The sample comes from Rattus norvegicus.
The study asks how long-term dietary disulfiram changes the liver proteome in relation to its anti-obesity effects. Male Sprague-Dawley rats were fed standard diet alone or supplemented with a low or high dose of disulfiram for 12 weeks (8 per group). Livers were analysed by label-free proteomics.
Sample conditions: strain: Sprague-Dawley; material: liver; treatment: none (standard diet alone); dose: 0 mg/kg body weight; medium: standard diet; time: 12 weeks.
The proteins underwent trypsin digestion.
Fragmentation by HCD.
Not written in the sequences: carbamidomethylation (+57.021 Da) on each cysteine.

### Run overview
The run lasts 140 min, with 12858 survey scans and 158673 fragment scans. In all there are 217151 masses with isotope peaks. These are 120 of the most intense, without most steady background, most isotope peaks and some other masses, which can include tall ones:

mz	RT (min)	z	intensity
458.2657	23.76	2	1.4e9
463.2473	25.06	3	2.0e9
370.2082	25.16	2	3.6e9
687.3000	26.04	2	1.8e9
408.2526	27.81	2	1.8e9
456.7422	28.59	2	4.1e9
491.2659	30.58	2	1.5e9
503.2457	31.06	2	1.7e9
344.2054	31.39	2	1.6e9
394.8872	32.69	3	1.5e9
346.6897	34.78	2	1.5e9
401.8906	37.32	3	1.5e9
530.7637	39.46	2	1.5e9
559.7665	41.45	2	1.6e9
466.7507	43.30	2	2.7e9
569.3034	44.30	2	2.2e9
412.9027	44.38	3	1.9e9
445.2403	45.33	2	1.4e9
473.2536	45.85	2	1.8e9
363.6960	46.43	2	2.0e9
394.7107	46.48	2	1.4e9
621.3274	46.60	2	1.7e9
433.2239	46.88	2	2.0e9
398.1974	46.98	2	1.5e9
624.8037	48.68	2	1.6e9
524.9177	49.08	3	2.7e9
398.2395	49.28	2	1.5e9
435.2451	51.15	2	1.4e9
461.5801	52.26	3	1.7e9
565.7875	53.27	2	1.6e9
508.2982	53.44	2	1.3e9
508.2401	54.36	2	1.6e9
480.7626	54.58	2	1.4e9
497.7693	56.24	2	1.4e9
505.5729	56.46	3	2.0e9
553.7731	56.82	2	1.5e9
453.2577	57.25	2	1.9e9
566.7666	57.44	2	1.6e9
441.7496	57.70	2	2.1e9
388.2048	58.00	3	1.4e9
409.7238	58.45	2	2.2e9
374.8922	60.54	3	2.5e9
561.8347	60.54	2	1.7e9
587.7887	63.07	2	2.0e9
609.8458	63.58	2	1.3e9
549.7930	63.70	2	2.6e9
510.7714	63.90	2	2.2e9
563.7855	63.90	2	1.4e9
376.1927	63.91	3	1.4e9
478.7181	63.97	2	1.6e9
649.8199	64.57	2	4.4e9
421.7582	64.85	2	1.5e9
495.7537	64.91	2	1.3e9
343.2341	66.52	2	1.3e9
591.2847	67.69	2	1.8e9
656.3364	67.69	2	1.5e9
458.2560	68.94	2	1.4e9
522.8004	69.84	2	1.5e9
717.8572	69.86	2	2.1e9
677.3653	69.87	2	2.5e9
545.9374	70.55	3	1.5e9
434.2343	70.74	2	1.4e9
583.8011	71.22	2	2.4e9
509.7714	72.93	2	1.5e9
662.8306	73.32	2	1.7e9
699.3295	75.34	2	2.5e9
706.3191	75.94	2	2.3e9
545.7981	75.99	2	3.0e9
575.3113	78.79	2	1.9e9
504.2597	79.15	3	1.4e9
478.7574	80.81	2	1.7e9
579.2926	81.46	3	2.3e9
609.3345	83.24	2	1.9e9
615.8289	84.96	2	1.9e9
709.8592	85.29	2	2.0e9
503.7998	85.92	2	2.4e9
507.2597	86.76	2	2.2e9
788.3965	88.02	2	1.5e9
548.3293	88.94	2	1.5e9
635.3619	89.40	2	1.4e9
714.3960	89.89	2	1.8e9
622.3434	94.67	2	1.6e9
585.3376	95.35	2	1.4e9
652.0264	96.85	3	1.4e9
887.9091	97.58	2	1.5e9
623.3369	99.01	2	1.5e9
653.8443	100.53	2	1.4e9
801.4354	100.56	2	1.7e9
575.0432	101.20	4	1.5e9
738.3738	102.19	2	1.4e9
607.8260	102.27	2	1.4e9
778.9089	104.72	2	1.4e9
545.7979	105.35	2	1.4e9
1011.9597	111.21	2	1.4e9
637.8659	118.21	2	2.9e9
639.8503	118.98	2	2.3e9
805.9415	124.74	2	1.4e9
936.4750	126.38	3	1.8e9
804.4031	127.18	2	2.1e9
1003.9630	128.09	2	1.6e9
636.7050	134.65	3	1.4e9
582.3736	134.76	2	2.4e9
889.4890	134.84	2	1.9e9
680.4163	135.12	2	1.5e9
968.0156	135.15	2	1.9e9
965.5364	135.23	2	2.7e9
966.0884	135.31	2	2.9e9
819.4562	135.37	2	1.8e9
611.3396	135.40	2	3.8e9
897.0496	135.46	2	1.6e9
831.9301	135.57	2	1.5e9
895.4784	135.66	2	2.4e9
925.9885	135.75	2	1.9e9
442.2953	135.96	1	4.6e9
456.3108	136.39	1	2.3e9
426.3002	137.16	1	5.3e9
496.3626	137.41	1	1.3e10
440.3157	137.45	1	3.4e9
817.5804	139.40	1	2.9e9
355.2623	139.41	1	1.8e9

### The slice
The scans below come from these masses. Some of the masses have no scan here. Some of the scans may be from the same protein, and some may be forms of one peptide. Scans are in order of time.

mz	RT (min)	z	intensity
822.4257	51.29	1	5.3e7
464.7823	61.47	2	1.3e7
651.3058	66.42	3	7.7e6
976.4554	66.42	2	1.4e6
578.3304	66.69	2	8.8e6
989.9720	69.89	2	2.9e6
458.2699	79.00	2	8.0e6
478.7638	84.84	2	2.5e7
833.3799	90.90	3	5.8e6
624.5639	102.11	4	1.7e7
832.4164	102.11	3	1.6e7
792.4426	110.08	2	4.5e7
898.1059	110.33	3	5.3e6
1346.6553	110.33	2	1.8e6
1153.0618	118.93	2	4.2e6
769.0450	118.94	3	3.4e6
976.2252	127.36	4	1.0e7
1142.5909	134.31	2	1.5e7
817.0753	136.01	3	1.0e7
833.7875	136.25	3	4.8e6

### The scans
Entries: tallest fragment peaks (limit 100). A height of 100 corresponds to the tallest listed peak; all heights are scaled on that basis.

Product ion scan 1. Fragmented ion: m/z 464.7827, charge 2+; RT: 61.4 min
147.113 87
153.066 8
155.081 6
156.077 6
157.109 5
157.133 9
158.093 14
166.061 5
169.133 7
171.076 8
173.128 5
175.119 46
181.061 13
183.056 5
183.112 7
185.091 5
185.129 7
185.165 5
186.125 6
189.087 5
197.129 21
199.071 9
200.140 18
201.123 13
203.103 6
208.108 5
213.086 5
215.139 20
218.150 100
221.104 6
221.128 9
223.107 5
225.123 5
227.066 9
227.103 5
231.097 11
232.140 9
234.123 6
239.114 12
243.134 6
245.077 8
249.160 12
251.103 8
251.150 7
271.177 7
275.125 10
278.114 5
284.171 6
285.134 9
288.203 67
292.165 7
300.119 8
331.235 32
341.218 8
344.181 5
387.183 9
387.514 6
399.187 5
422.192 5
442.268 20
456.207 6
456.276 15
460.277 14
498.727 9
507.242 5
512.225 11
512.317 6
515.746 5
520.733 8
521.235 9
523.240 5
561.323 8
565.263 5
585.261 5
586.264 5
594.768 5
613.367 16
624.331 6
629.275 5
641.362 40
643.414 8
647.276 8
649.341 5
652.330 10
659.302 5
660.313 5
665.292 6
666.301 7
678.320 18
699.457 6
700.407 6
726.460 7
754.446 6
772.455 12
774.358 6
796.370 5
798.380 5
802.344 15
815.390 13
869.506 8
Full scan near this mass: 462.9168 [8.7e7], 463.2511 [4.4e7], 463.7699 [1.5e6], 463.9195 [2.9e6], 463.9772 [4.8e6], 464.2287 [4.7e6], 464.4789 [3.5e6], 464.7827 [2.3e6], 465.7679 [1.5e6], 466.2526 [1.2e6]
Proposed peptide: RELIELR
Assignment confidence: 90%
Labelled peaks:
mz,ion
288.203,y2+
175.119,y1+
641.362,b5+
613.367,a5+
158.093,y1-NH3+
772.455,y6+
643.414,y5+
271.177,y2-NH3+
512.317,b4+
754.446,b6+
624.331,b5-NH3+
157.109,y1-H2O+

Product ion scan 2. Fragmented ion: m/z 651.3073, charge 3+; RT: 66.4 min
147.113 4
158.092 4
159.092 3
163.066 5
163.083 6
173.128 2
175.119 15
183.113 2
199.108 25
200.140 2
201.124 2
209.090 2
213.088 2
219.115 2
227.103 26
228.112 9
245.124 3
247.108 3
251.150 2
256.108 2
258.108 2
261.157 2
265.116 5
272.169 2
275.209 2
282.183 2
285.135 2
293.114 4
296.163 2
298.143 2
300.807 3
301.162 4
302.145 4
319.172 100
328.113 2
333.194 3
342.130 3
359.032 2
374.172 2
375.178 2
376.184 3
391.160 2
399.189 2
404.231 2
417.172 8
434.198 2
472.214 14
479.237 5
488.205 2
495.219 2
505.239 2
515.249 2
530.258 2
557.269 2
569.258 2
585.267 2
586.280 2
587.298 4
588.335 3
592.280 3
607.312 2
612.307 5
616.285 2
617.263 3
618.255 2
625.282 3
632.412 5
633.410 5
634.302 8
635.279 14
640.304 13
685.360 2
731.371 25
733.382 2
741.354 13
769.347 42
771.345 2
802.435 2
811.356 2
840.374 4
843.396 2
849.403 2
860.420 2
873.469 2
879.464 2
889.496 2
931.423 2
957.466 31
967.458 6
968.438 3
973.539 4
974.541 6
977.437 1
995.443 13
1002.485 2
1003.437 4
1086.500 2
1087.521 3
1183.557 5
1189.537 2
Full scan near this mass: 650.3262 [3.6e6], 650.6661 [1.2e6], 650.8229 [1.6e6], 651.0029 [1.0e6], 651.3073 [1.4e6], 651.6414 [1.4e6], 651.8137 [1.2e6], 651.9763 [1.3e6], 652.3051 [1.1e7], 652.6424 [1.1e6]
Proposed peptide: RGEEPAEPEPEPTEAWK
Assignment confidence: 99%
Labelled peaks:
mz,ion
769.347,b7+
957.466,y8+
731.371,y6+
472.214,b4+
995.443,b9+
741.354,a7+
640.304,b6+
163.083,b3-H2O++
612.307,a6+
1183.557,y10+
479.237,y8++
147.113,y1+
625.282,internal-PEPTEA
333.194,y2+
592.280,y10++
159.092,imm(W)
285.135,b5++
585.267,internal-PTEAW
860.420,y7+
1086.500,y9+
569.258,b5+
843.396,y7-NH3+
404.231,y3+
399.189,internal-PTEA
977.437,b9-H2O+

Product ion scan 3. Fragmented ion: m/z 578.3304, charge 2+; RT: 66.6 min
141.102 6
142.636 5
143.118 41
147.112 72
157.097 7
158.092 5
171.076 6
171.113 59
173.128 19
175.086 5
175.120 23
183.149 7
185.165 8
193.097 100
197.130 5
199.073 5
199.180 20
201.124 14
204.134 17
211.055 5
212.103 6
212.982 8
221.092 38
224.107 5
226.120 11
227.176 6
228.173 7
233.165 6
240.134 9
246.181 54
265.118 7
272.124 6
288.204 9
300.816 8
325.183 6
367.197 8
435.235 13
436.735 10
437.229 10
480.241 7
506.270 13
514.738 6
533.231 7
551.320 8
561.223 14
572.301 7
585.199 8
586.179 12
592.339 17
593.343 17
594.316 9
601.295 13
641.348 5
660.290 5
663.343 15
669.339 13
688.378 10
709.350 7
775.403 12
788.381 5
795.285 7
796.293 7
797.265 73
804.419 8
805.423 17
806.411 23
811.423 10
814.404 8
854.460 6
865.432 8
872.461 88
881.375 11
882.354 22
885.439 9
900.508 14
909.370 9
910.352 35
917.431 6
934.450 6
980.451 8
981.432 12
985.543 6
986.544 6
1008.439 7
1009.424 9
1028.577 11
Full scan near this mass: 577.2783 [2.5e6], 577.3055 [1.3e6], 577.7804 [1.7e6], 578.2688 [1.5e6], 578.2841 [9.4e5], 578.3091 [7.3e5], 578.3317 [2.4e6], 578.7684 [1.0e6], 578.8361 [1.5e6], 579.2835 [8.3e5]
Proposed peptide: AVIPSHLAYGK
Assignment confidence: 99%
Labelled peaks:
mz,ion
872.461,y8+
147.112,y1+
171.113,b2+
143.118,a2+
204.134,y2+
506.270,internal-PSHLA
435.235,internal-IPSH
669.339,internal-PSHLAY
775.403,y7+
436.735,y8++
688.378,y6+
367.197,y3+
551.320,y5+
986.544,y9+ iso1
854.460,y8-H2O+
985.543,y9+

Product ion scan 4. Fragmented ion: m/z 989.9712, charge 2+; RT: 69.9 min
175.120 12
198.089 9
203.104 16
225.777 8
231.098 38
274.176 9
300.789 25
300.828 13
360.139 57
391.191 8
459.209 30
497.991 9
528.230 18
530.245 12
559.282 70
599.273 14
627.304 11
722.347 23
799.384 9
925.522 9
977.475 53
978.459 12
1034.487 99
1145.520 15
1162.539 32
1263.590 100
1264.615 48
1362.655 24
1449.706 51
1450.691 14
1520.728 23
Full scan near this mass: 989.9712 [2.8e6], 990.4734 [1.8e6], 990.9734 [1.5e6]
Proposed peptide: TEEVASVTQGPSAYPASER
Assignment confidence: 99%
Labelled peaks:
mz,ion
1263.590,y12+
1034.487,y10+
559.282,y5+
360.139,b3+
977.475,y9+
1449.706,y14+
231.098,b2+
1162.539,y11+
459.209,b4+
1362.655,y13+
1520.728,y15+
722.347,y6+
203.104,a2+
1145.520,y11-NH3+
599.273,b6-H2O+
530.245,b5+
175.120,y1+
799.384,b8-H2O+
391.191,y3+

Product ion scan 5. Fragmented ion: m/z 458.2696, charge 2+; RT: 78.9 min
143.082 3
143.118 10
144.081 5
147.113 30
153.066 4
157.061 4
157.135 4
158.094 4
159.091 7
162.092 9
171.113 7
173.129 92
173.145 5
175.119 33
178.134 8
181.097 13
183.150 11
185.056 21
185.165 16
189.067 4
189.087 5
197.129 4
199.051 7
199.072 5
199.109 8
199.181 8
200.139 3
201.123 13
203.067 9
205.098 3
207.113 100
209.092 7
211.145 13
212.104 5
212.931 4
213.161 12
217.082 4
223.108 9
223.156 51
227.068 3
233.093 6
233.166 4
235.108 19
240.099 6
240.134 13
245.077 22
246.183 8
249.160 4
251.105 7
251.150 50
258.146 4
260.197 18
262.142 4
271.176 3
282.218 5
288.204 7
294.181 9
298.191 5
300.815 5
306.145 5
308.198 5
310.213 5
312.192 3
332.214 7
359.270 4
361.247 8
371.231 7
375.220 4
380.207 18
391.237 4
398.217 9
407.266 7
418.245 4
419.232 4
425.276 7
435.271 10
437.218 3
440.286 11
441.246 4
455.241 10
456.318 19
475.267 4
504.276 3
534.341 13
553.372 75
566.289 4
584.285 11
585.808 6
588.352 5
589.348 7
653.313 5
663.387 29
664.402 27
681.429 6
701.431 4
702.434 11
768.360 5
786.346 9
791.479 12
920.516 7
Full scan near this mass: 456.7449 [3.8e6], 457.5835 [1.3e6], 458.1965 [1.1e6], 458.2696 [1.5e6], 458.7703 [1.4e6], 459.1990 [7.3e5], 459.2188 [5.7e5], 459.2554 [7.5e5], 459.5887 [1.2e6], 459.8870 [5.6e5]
Proposed peptide: SFQPPLVK
Assignment confidence: 99%
Labelled peaks:
mz,ion
207.113,a2+
553.372,y5+
147.113,y1+
664.402,y6-NH3+
456.318,y4+
235.108,b2+
246.183,y2+
407.266,internal-PPLV
681.429,y6+
308.198,internal-PPL
310.213,internal-PLV

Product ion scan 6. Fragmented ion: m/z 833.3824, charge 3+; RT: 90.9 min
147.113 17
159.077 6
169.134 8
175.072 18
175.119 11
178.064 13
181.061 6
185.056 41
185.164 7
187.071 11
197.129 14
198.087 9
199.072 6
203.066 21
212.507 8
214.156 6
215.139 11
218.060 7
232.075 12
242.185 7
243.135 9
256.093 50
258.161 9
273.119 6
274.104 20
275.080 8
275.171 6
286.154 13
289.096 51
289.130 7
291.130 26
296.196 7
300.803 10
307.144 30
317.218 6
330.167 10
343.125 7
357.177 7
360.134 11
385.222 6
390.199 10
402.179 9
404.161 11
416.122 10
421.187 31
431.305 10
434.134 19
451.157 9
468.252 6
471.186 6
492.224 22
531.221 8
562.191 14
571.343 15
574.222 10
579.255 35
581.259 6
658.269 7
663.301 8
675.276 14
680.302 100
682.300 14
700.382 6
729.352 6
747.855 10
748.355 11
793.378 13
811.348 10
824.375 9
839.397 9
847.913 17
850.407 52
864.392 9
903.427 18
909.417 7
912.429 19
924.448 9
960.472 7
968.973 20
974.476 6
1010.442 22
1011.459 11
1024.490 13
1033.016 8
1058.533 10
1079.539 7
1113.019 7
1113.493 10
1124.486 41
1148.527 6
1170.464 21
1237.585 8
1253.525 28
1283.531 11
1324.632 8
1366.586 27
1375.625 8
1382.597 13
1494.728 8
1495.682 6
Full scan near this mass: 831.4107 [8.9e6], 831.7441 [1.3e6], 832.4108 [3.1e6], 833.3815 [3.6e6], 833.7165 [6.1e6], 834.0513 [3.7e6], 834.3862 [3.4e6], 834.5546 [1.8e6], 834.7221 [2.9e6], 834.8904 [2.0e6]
Proposed peptide: DSACQLESLKLENCGITSANCK
Assignment confidence: 99%
Labelled peaks:
mz,ion
680.302,y6+
850.407,y8+
289.096,internal-CQ
256.093,b3-H2O+
1124.486,y10+
185.056,b2-H2O+
579.255,y5+
421.187,y3+
307.144,y2+
1253.525,y11+
492.224,y4+
1010.442,y9+
203.066,b2+
274.104,b3+
968.973,y17++
912.429,y16++
434.134,b4+
903.427,y16-H2O++
175.072,a2+
847.913,y15++
147.113,y1+
675.276,b6+
562.191,b5+
197.129,internal-IT-H2O
793.378,y7+
1024.490,y18-NH3++
232.075,internal-AC
360.134,internal-ACQ
748.355,y13++ iso1
215.139,internal-IT
404.161,y3-NH3+
330.167,internal-LES
416.122,b4-H2O+
747.855,y13++
839.397,y15-NH3++
402.179,internal-CQL
243.135,internal-LE
275.080,internal-NC
1033.016,y18++
531.221,internal-CQLE
242.185,internal-LK
960.472,y17-NH3++
1113.019,y19++
357.177,internal-LEN
218.060,internal-CG
1148.527,y20++
273.119,internal-SAN
159.077,internal-SA

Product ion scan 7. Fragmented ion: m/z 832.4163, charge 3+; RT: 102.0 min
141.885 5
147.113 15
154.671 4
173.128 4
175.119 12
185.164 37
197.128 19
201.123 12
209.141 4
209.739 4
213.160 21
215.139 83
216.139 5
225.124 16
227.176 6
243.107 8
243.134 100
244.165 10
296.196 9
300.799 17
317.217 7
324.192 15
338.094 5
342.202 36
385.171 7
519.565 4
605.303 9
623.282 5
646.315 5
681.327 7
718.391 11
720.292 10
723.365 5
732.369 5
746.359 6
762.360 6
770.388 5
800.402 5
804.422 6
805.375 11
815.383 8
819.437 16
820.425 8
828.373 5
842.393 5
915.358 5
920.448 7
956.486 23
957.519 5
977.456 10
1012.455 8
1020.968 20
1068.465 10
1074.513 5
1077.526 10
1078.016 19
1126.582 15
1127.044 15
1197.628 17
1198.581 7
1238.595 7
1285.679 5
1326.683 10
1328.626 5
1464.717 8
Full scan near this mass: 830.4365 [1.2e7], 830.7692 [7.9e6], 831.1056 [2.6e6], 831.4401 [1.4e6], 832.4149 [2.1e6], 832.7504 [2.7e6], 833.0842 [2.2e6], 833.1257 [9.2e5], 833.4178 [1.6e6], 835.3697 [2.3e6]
Proposed peptide: ELVLSNNDFHEAGIHTLCQGLK
Assignment confidence: 99%
Labelled peaks:
mz,ion
243.134,b2+
215.139,a2+
185.164,internal-LV-CO
342.202,b3+
956.486,y8+
213.160,internal-LV
1020.968,y18++
1197.628,y11+
819.437,y7+
225.124,b2-H2O+
147.113,y1+
1126.582,y10+
324.192,b3-H2O+
1127.044,y20++
201.123,internal-LS
718.391,y6+
1077.526,y19++
977.456,y17++
1326.683,y12+
605.303,y5+
1012.455,y18-NH3++
317.217,y3+
920.448,y16++
732.369,y13++
770.388,b14++
723.365,y13-H2O++
173.128,internal-LS-CO

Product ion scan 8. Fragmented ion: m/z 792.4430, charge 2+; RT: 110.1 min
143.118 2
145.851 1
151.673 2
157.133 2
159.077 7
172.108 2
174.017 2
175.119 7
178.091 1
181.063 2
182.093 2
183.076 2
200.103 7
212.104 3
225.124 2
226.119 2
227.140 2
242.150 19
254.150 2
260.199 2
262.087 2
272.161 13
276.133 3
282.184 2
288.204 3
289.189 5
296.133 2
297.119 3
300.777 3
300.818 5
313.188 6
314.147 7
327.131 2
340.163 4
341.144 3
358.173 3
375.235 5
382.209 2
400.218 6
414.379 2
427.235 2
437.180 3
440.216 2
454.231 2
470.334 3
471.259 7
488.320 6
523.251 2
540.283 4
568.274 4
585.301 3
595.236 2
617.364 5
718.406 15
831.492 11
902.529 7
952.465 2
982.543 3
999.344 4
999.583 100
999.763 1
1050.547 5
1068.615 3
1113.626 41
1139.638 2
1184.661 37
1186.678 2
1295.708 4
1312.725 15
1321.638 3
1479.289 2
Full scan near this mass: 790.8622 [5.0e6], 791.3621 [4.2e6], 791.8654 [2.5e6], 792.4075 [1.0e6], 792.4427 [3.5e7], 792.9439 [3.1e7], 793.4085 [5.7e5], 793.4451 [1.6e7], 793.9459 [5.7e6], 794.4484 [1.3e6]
Proposed peptide: SAIQANPALTELSLR
Assignment confidence: 99%
Labelled peaks:
mz,ion
999.583,y9+
1113.626,y10+
1184.661,y11+
242.150,internal-IQ
1312.725,y12+
718.406,y6+
272.161,b3+
831.492,y7+
471.259,b5+
200.103,internal-QA
175.119,y1+
314.147,internal-QAN
159.077,b2+
902.529,y8+
488.320,y4+
400.218,b4+
313.188,internal-AIQ
375.235,y3+
617.364,y5+
568.274,b6-NH3+
1295.708,y12-NH3+
212.104,internal-NP
585.301,b6+
288.204,y2+
172.108,internal-QA-CO
382.209,b4-H2O+
454.231,b5-NH3+
254.150,b3-H2O+
282.184,internal-PAL

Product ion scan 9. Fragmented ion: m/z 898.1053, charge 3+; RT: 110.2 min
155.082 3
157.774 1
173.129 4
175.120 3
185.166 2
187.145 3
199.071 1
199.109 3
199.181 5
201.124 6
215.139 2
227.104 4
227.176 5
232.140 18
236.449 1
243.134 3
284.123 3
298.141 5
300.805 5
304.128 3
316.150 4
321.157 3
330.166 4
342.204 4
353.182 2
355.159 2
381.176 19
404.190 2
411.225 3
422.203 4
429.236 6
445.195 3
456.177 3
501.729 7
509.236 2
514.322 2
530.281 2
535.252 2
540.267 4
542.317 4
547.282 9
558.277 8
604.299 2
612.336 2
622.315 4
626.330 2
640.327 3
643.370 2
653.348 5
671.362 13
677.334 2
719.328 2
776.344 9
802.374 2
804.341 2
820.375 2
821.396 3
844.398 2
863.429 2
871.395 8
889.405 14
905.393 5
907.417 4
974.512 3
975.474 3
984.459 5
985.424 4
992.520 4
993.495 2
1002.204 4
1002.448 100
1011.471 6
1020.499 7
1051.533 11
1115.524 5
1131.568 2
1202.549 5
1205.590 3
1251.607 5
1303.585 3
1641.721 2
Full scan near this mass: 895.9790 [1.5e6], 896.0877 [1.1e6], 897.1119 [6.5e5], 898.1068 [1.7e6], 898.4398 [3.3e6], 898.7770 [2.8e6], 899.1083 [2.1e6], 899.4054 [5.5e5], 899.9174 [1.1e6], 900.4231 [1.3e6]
Proposed peptide: LLDSLEPPGEPGPSTSIPENDTVDGR
Assignment confidence: 99%
Labelled peaks:
mz,ion
1002.448,y9+
381.176,internal-EPPG
232.140,y2+
671.362,b6+
1051.533,b10+
547.282,y5+
776.344,y7+
558.277,y10++
501.729,y9++
1011.471,y20++
201.124,internal-SL
429.236,b4+
298.141,internal-LDS-H2O
653.348,b6-H2O+
905.393,y8+
227.176,b2+
199.181,a2+
1115.524,y10+
1202.549,y11+
316.150,internal-LDS
227.104,internal-EP
173.129,internal-SL-CO
342.204,b3+
330.166,internal-SLE
985.424,y9-NH3+
542.317,b5+
243.134,internal-LE
284.123,internal-PGE
411.225,b4-H2O+
445.195,internal-DSLE
821.396,y16++
175.120,y1+
1205.590,b12+
199.109,internal-EP-CO
155.082,internal-PG
535.252,internal-PPGEPG
643.370,a6+
514.322,a5+
215.139,internal-LE-CO

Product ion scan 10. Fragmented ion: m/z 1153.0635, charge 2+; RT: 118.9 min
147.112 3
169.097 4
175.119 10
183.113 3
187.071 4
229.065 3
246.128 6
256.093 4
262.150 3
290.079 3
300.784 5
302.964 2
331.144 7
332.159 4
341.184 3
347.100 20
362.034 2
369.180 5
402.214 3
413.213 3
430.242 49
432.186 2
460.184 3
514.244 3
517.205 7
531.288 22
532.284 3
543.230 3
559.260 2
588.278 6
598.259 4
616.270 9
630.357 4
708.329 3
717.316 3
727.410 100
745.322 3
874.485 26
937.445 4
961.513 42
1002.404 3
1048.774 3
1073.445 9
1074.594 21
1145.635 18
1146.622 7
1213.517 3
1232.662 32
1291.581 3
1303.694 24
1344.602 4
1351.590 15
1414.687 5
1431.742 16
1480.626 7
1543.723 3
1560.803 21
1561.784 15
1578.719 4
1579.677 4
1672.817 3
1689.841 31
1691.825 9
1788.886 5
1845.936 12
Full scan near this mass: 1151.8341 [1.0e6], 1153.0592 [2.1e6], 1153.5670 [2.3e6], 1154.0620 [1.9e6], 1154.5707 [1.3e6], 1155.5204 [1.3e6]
Proposed peptide: GECLGVEEQASALSFPVTPASR
Assignment confidence: 99%
Labelled peaks:
mz,ion
727.410,y7+
430.242,y4+
961.513,y9+
1232.662,y12+
1689.841,y16+
874.485,y8+
1303.694,y13+
531.288,y5+
1074.594,y10+
1560.803,y15+
347.100,b3+
1145.635,y11+
1431.742,y14+
1845.936,y18+
175.119,y1+
616.270,b6+
1073.445,b10+
517.205,b5+
331.144,internal-CLG
588.278,a6+
1788.886,y17+
169.097,internal-PA
598.259,b6-H2O+
1578.719,b15+
187.071,b2+
332.159,internal-SFP
1344.602,b13+
630.357,y6+
1672.817,y16-NH3+
1213.517,b12-H2O+
745.322,b7+
290.079,internal-EC
262.150,y2+
413.213,y4-NH3+
460.184,b4+
1002.404,b9+

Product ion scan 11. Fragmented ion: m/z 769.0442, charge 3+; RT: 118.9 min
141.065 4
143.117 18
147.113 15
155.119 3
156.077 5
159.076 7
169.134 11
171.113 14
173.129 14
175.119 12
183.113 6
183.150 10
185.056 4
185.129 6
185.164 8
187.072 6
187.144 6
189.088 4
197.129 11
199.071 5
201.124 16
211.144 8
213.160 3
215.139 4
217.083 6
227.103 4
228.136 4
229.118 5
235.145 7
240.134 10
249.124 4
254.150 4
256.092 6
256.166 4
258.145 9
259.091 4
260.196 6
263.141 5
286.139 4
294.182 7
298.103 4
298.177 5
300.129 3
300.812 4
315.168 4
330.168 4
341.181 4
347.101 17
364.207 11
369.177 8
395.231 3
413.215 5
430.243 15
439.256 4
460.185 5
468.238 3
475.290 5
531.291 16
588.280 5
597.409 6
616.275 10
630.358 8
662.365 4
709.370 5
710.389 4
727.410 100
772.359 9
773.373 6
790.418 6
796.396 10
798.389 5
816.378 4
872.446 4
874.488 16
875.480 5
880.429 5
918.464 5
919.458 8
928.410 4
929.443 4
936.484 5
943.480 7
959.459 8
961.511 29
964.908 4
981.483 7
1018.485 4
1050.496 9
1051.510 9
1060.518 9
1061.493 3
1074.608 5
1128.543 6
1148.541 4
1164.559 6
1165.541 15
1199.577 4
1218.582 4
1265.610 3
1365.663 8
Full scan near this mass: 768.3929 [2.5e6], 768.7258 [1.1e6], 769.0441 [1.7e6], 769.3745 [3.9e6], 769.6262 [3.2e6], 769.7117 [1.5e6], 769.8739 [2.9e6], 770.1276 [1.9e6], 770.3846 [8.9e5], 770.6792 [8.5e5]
Same neutral mass as scan 10, in a different charge state and at about the same time. Recurring here: scan 10's y1+, y4+, y5+, y6+, y7+, y8+, y9+ and y10+.
Proposed peptide: GECLGVEEQASALSFPVTPASR
Assignment confidence: 99%
Labelled peaks:
mz,ion
727.410,y7+
961.511,y9+
347.101,b3+
874.488,y8+
531.291,y5+
430.243,y4+
175.119,y1+
364.207,y7++
616.275,b6+
1051.510,y20-NH3++
630.358,y6+
159.076,a2+
187.072,b2+
588.280,a6+
413.215,y4-NH3+
460.185,b4+
298.177,internal-PVT
1074.608,y10+
286.139,internal-GVE
710.389,y7-NH3+
395.231,internal-PVTP

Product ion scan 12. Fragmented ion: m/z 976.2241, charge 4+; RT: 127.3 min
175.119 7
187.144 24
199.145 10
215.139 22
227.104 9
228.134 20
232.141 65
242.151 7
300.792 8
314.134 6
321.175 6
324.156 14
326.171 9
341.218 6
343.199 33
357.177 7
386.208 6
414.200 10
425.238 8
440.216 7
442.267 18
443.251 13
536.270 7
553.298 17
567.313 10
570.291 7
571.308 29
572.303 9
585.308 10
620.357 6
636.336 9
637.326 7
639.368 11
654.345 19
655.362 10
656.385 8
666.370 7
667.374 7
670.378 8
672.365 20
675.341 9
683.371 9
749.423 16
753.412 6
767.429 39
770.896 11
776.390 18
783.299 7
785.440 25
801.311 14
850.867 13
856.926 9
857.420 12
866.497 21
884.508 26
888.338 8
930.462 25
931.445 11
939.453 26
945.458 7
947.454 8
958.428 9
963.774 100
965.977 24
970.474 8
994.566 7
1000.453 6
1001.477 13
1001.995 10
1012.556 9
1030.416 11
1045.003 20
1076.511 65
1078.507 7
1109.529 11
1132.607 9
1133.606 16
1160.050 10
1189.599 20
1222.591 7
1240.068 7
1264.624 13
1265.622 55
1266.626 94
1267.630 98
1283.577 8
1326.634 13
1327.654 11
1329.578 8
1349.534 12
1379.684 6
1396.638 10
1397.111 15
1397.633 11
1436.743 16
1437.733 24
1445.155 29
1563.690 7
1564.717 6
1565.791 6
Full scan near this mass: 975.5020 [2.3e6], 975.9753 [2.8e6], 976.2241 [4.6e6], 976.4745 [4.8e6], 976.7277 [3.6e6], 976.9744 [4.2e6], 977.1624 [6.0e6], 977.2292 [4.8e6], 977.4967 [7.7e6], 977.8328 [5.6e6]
Proposed peptide: TLQVETLVQPPESCTESAAFGDTLHIHYTGSLADGR selected as M+1
Assignment confidence: 99%
Labelled peaks:
mz,ion
963.774,y27+++
1076.511,y10+
232.141,y2+
767.429,b7-H2O+
343.199,b3+
571.308,b5+
1445.155,y27++
939.453,y9+
884.508,b8+
785.440,b7+
930.462,y17++
965.977,y18++
187.144,a2+
215.139,b2+
866.497,b8-H2O+
1045.003,y20++
672.365,b6+
1189.599,y11+
228.134,internal-QV
654.345,b6-H2O+
442.267,b4+
776.390,y8+
553.298,b5-H2O+
324.156,internal-PPE
1326.634,y12+
443.251,internal-VETL
1001.477,y19++
857.420,y16++ iso1
1109.529,y21++
770.896,y14++
1160.050,y22++
1396.638,y26++
1012.556,b9+
326.171,b3-NH3+
856.926,y16++
675.341,y7+
227.104,internal-PE
1283.577,y24++
425.238,b4-NH3+
994.566,b9-H2O+
1240.068,y23++
357.177,internal-QVE
175.119,y1+
242.151,internal-LQ
314.134,internal-PES
341.218,internal-LQV

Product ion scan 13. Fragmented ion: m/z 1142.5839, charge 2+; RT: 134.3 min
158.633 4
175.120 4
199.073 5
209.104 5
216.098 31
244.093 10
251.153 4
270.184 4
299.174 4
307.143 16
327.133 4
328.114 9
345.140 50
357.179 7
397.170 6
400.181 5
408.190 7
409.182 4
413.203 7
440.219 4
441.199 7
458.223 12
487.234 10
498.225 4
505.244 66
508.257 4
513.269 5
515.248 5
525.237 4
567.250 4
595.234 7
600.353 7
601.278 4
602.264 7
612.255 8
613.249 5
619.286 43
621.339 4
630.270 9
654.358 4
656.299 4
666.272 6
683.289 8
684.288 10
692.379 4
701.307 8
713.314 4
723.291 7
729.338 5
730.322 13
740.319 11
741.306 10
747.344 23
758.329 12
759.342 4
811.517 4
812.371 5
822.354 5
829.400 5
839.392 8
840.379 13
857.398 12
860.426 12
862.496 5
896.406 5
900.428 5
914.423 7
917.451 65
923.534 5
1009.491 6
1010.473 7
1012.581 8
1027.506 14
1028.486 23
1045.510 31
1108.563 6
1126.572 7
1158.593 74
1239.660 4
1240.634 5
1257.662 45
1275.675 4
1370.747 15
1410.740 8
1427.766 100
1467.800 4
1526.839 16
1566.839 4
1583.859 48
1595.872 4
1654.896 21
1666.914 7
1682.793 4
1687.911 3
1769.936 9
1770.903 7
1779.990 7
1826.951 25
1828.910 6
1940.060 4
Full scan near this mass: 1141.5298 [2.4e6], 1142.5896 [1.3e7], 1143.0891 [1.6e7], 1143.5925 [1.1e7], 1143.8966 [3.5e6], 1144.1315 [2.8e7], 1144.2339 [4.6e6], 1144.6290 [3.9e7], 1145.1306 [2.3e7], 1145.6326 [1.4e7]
Proposed peptide: TNELGDAGVGLVLQGLQNPTCK
Assignment confidence: 99%
Labelled peaks:
mz,ion
1427.766,y13+
1158.593,y10+
505.244,y4+
917.451,y8+
345.140,b3+
1583.859,y15+
1257.662,y11+
619.286,y5+
1045.510,y9+
216.098,b2+
1826.951,y18+
1028.486,y9-NH3+
747.344,y6+
1654.896,y16+
1526.839,y14+
307.143,y2+
1370.747,y12+
1027.506,b11+
730.322,y6-NH3+
840.379,b9-NH3+
857.398,b9+
860.426,y7+
458.223,b4+
758.329,b8+
740.319,b8-H2O+
741.306,b8-NH3+
244.093,internal-NE
684.288,b7-NH3+
487.234,y4-H2O+
630.270,b6+
328.114,b3-NH3+
1769.936,y17+
701.307,b7+
839.392,b9-H2O+
1410.740,y13-NH3+
357.179,internal-NEL
1126.572,b12+
914.423,b10+
441.199,b4-NH3+
408.190,y3+
602.264,y5-NH3+
1010.473,b11-NH3+
1108.563,b12-H2O+
1009.491,b11-H2O+
896.406,b10-H2O+
729.338,y6-H2O+
515.248,b5+
900.428,y8-NH3+
829.400,a9+
199.073,b2-NH3+
613.249,b6-NH3+
1240.634,y11-NH3+
1239.660,b13+
1566.839,y15-NH3+
327.133,b3-H2O+
601.278,y5-H2O+

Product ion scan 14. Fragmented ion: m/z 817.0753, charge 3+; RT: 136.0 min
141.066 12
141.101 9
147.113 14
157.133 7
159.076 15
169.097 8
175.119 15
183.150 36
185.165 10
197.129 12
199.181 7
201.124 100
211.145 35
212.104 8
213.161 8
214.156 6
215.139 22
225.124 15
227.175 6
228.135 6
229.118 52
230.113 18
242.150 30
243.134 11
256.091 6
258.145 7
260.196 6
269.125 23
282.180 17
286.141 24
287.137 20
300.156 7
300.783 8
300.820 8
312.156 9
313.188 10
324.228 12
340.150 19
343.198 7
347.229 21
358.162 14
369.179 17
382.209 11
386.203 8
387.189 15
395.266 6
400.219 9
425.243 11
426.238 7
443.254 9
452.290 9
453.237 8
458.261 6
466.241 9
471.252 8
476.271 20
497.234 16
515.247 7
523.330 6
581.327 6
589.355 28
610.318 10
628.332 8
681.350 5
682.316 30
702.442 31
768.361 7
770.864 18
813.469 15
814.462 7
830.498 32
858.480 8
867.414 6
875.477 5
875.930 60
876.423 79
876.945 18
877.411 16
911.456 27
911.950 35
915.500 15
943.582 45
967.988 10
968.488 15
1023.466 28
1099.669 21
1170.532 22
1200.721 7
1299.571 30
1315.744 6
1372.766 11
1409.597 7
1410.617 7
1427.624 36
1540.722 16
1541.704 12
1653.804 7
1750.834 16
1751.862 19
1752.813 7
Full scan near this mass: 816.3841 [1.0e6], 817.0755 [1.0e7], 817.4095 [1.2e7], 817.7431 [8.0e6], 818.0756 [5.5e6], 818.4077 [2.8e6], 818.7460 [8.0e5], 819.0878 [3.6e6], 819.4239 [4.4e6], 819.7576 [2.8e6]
Proposed peptide: ELDLSNNCMGDTGVLQLLESLK
Assignment confidence: 90%
Labelled peaks:
mz,ion
943.582,y8+
830.498,y7+
702.442,y6+
589.355,y5+
215.139,a2+
1099.669,y10+
347.229,y3+
476.271,y4+
340.150,b3-H2O+
225.124,b2-H2O+
813.469,y7-NH3+
358.162,b3+
147.113,y1+
243.134,b2+
1372.766,y13+
453.237,b4-H2O+
1200.721,y11+
258.145,internal-TGV
260.196,y2+
1315.744,y12+
458.261,y4-H2O+

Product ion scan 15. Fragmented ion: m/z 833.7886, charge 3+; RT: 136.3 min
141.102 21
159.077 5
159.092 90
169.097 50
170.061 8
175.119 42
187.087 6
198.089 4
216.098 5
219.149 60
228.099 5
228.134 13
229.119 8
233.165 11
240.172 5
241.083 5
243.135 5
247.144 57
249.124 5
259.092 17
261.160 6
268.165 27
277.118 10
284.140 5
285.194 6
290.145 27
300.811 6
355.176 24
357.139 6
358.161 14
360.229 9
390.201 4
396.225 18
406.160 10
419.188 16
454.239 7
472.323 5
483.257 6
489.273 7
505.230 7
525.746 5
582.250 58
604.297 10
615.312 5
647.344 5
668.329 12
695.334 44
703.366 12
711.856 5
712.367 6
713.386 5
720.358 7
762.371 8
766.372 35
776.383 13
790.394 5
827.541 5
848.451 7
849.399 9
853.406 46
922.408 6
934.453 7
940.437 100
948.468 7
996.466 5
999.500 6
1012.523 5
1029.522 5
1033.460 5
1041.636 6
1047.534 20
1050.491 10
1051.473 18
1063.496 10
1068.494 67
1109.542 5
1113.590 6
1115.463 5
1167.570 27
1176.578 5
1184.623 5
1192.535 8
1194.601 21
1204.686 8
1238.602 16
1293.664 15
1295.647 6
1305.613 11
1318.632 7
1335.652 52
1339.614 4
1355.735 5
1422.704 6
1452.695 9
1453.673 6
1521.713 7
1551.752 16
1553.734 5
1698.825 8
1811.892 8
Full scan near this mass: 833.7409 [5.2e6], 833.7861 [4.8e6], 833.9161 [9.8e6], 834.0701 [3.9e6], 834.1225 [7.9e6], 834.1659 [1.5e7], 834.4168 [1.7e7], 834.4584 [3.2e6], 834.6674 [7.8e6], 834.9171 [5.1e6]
Proposed peptide: GYPPSIPADAVVQYDVELIALIR
Assignment confidence: 90%
Labelled peaks:
mz,ion
175.119,y1+
290.145,a3+
1204.686,y10+
1295.647,b13+
712.367,b7+
1041.636,y9+
472.323,y4+
615.312,b6+
827.541,y7+
Looks chimeric with: VFIEDVSKEFVEEFIWPAVQSSALYEDR [z=4] - b2+ 247.144, b3+ 360.229, y3+ 419.188, b4+ 489.273, y4+ 582.250, b5+ 604.297, y5+ 695.334, b6+ 703.366, y6+ 766.372, b7+ 790.394, y7+ 853.406, y8+ 940.437, b9+ 1047.534, y9+ 1068.494, y10+ 1167.570, b10+ 1194.601, y11+ 1238.602, b11+ 1293.664, y12+ 1335.652, b12+ 1422.704, b13+ 1551.752, b14+ 1698.825

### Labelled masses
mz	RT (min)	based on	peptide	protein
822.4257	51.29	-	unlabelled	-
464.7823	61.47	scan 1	RELIELR	Tfg
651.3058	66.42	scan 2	RGEEPAEPEPEPTEAWK	Epb41
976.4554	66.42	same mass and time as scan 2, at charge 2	RGEEPAEPEPEPTEAWK	Epb41
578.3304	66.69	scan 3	AVIPSHLAYGK	Fkbp11
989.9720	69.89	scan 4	TEEVASVTQGPSAYPASER	Epb41
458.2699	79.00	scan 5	SFQPPLVK	Epb41
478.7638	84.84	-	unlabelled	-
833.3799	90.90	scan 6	DSACQLESLKLENCGITSANCK	Rnh1
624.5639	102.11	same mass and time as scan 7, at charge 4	ELVLSNNDFHEAGIHTLCQGLK	Rnh1
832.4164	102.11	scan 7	ELVLSNNDFHEAGIHTLCQGLK	Rnh1
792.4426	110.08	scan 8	SAIQANPALTELSLR	Rnh1
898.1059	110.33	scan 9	LLDSLEPPGEPGPSTSIPENDTVDGR	Tfg
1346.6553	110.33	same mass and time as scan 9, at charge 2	LLDSLEPPGEPGPSTSIPENDTVDGR	Tfg
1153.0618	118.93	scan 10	GECLGVEEQASALSFPVTPASR	Epb41
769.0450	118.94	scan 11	GECLGVEEQASALSFPVTPASR	Epb41
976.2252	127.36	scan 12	TLQVETLVQPPESCTESAAFGDTLHIHYTGSLADGR selected as M+1	Fkbp11
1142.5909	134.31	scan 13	TNELGDAGVGLVLQGLQNPTCK	Rnh1
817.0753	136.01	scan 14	ELDLSNNCMGDTGVLQLLESLK	a variant or close relative of Rnh1
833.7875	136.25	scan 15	GYPPSIPADAVVQYDVELIALIR	Fkbp11

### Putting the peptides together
- Scans 1 and 9: 2 peptides of RCG52996, isoform CRA_a (Tfg, Q6AYR1). These scans cover residues 107-113 and 119-144 of its 398 residues.
- Scans 2, 4, 5, 10 and 11: 4 peptides of Protein 4.1 (Epb41, A6ISR5). These scans cover residues 610-626, 746-764, 825-846 and 890-897 of its 1028 residues.
- Scans 3, 12 and 15: 3 peptides of peptidylprolyl isomerase (Fkbp11, A6KCA2). These scans cover residues 37-72, 111-121 and 123-145 of its 201 residues.
- Scans 6, 7, 8, 13 and 14: 5 peptides of Ribonuclease inhibitor (Rnh1, P29315) or of its close relatives.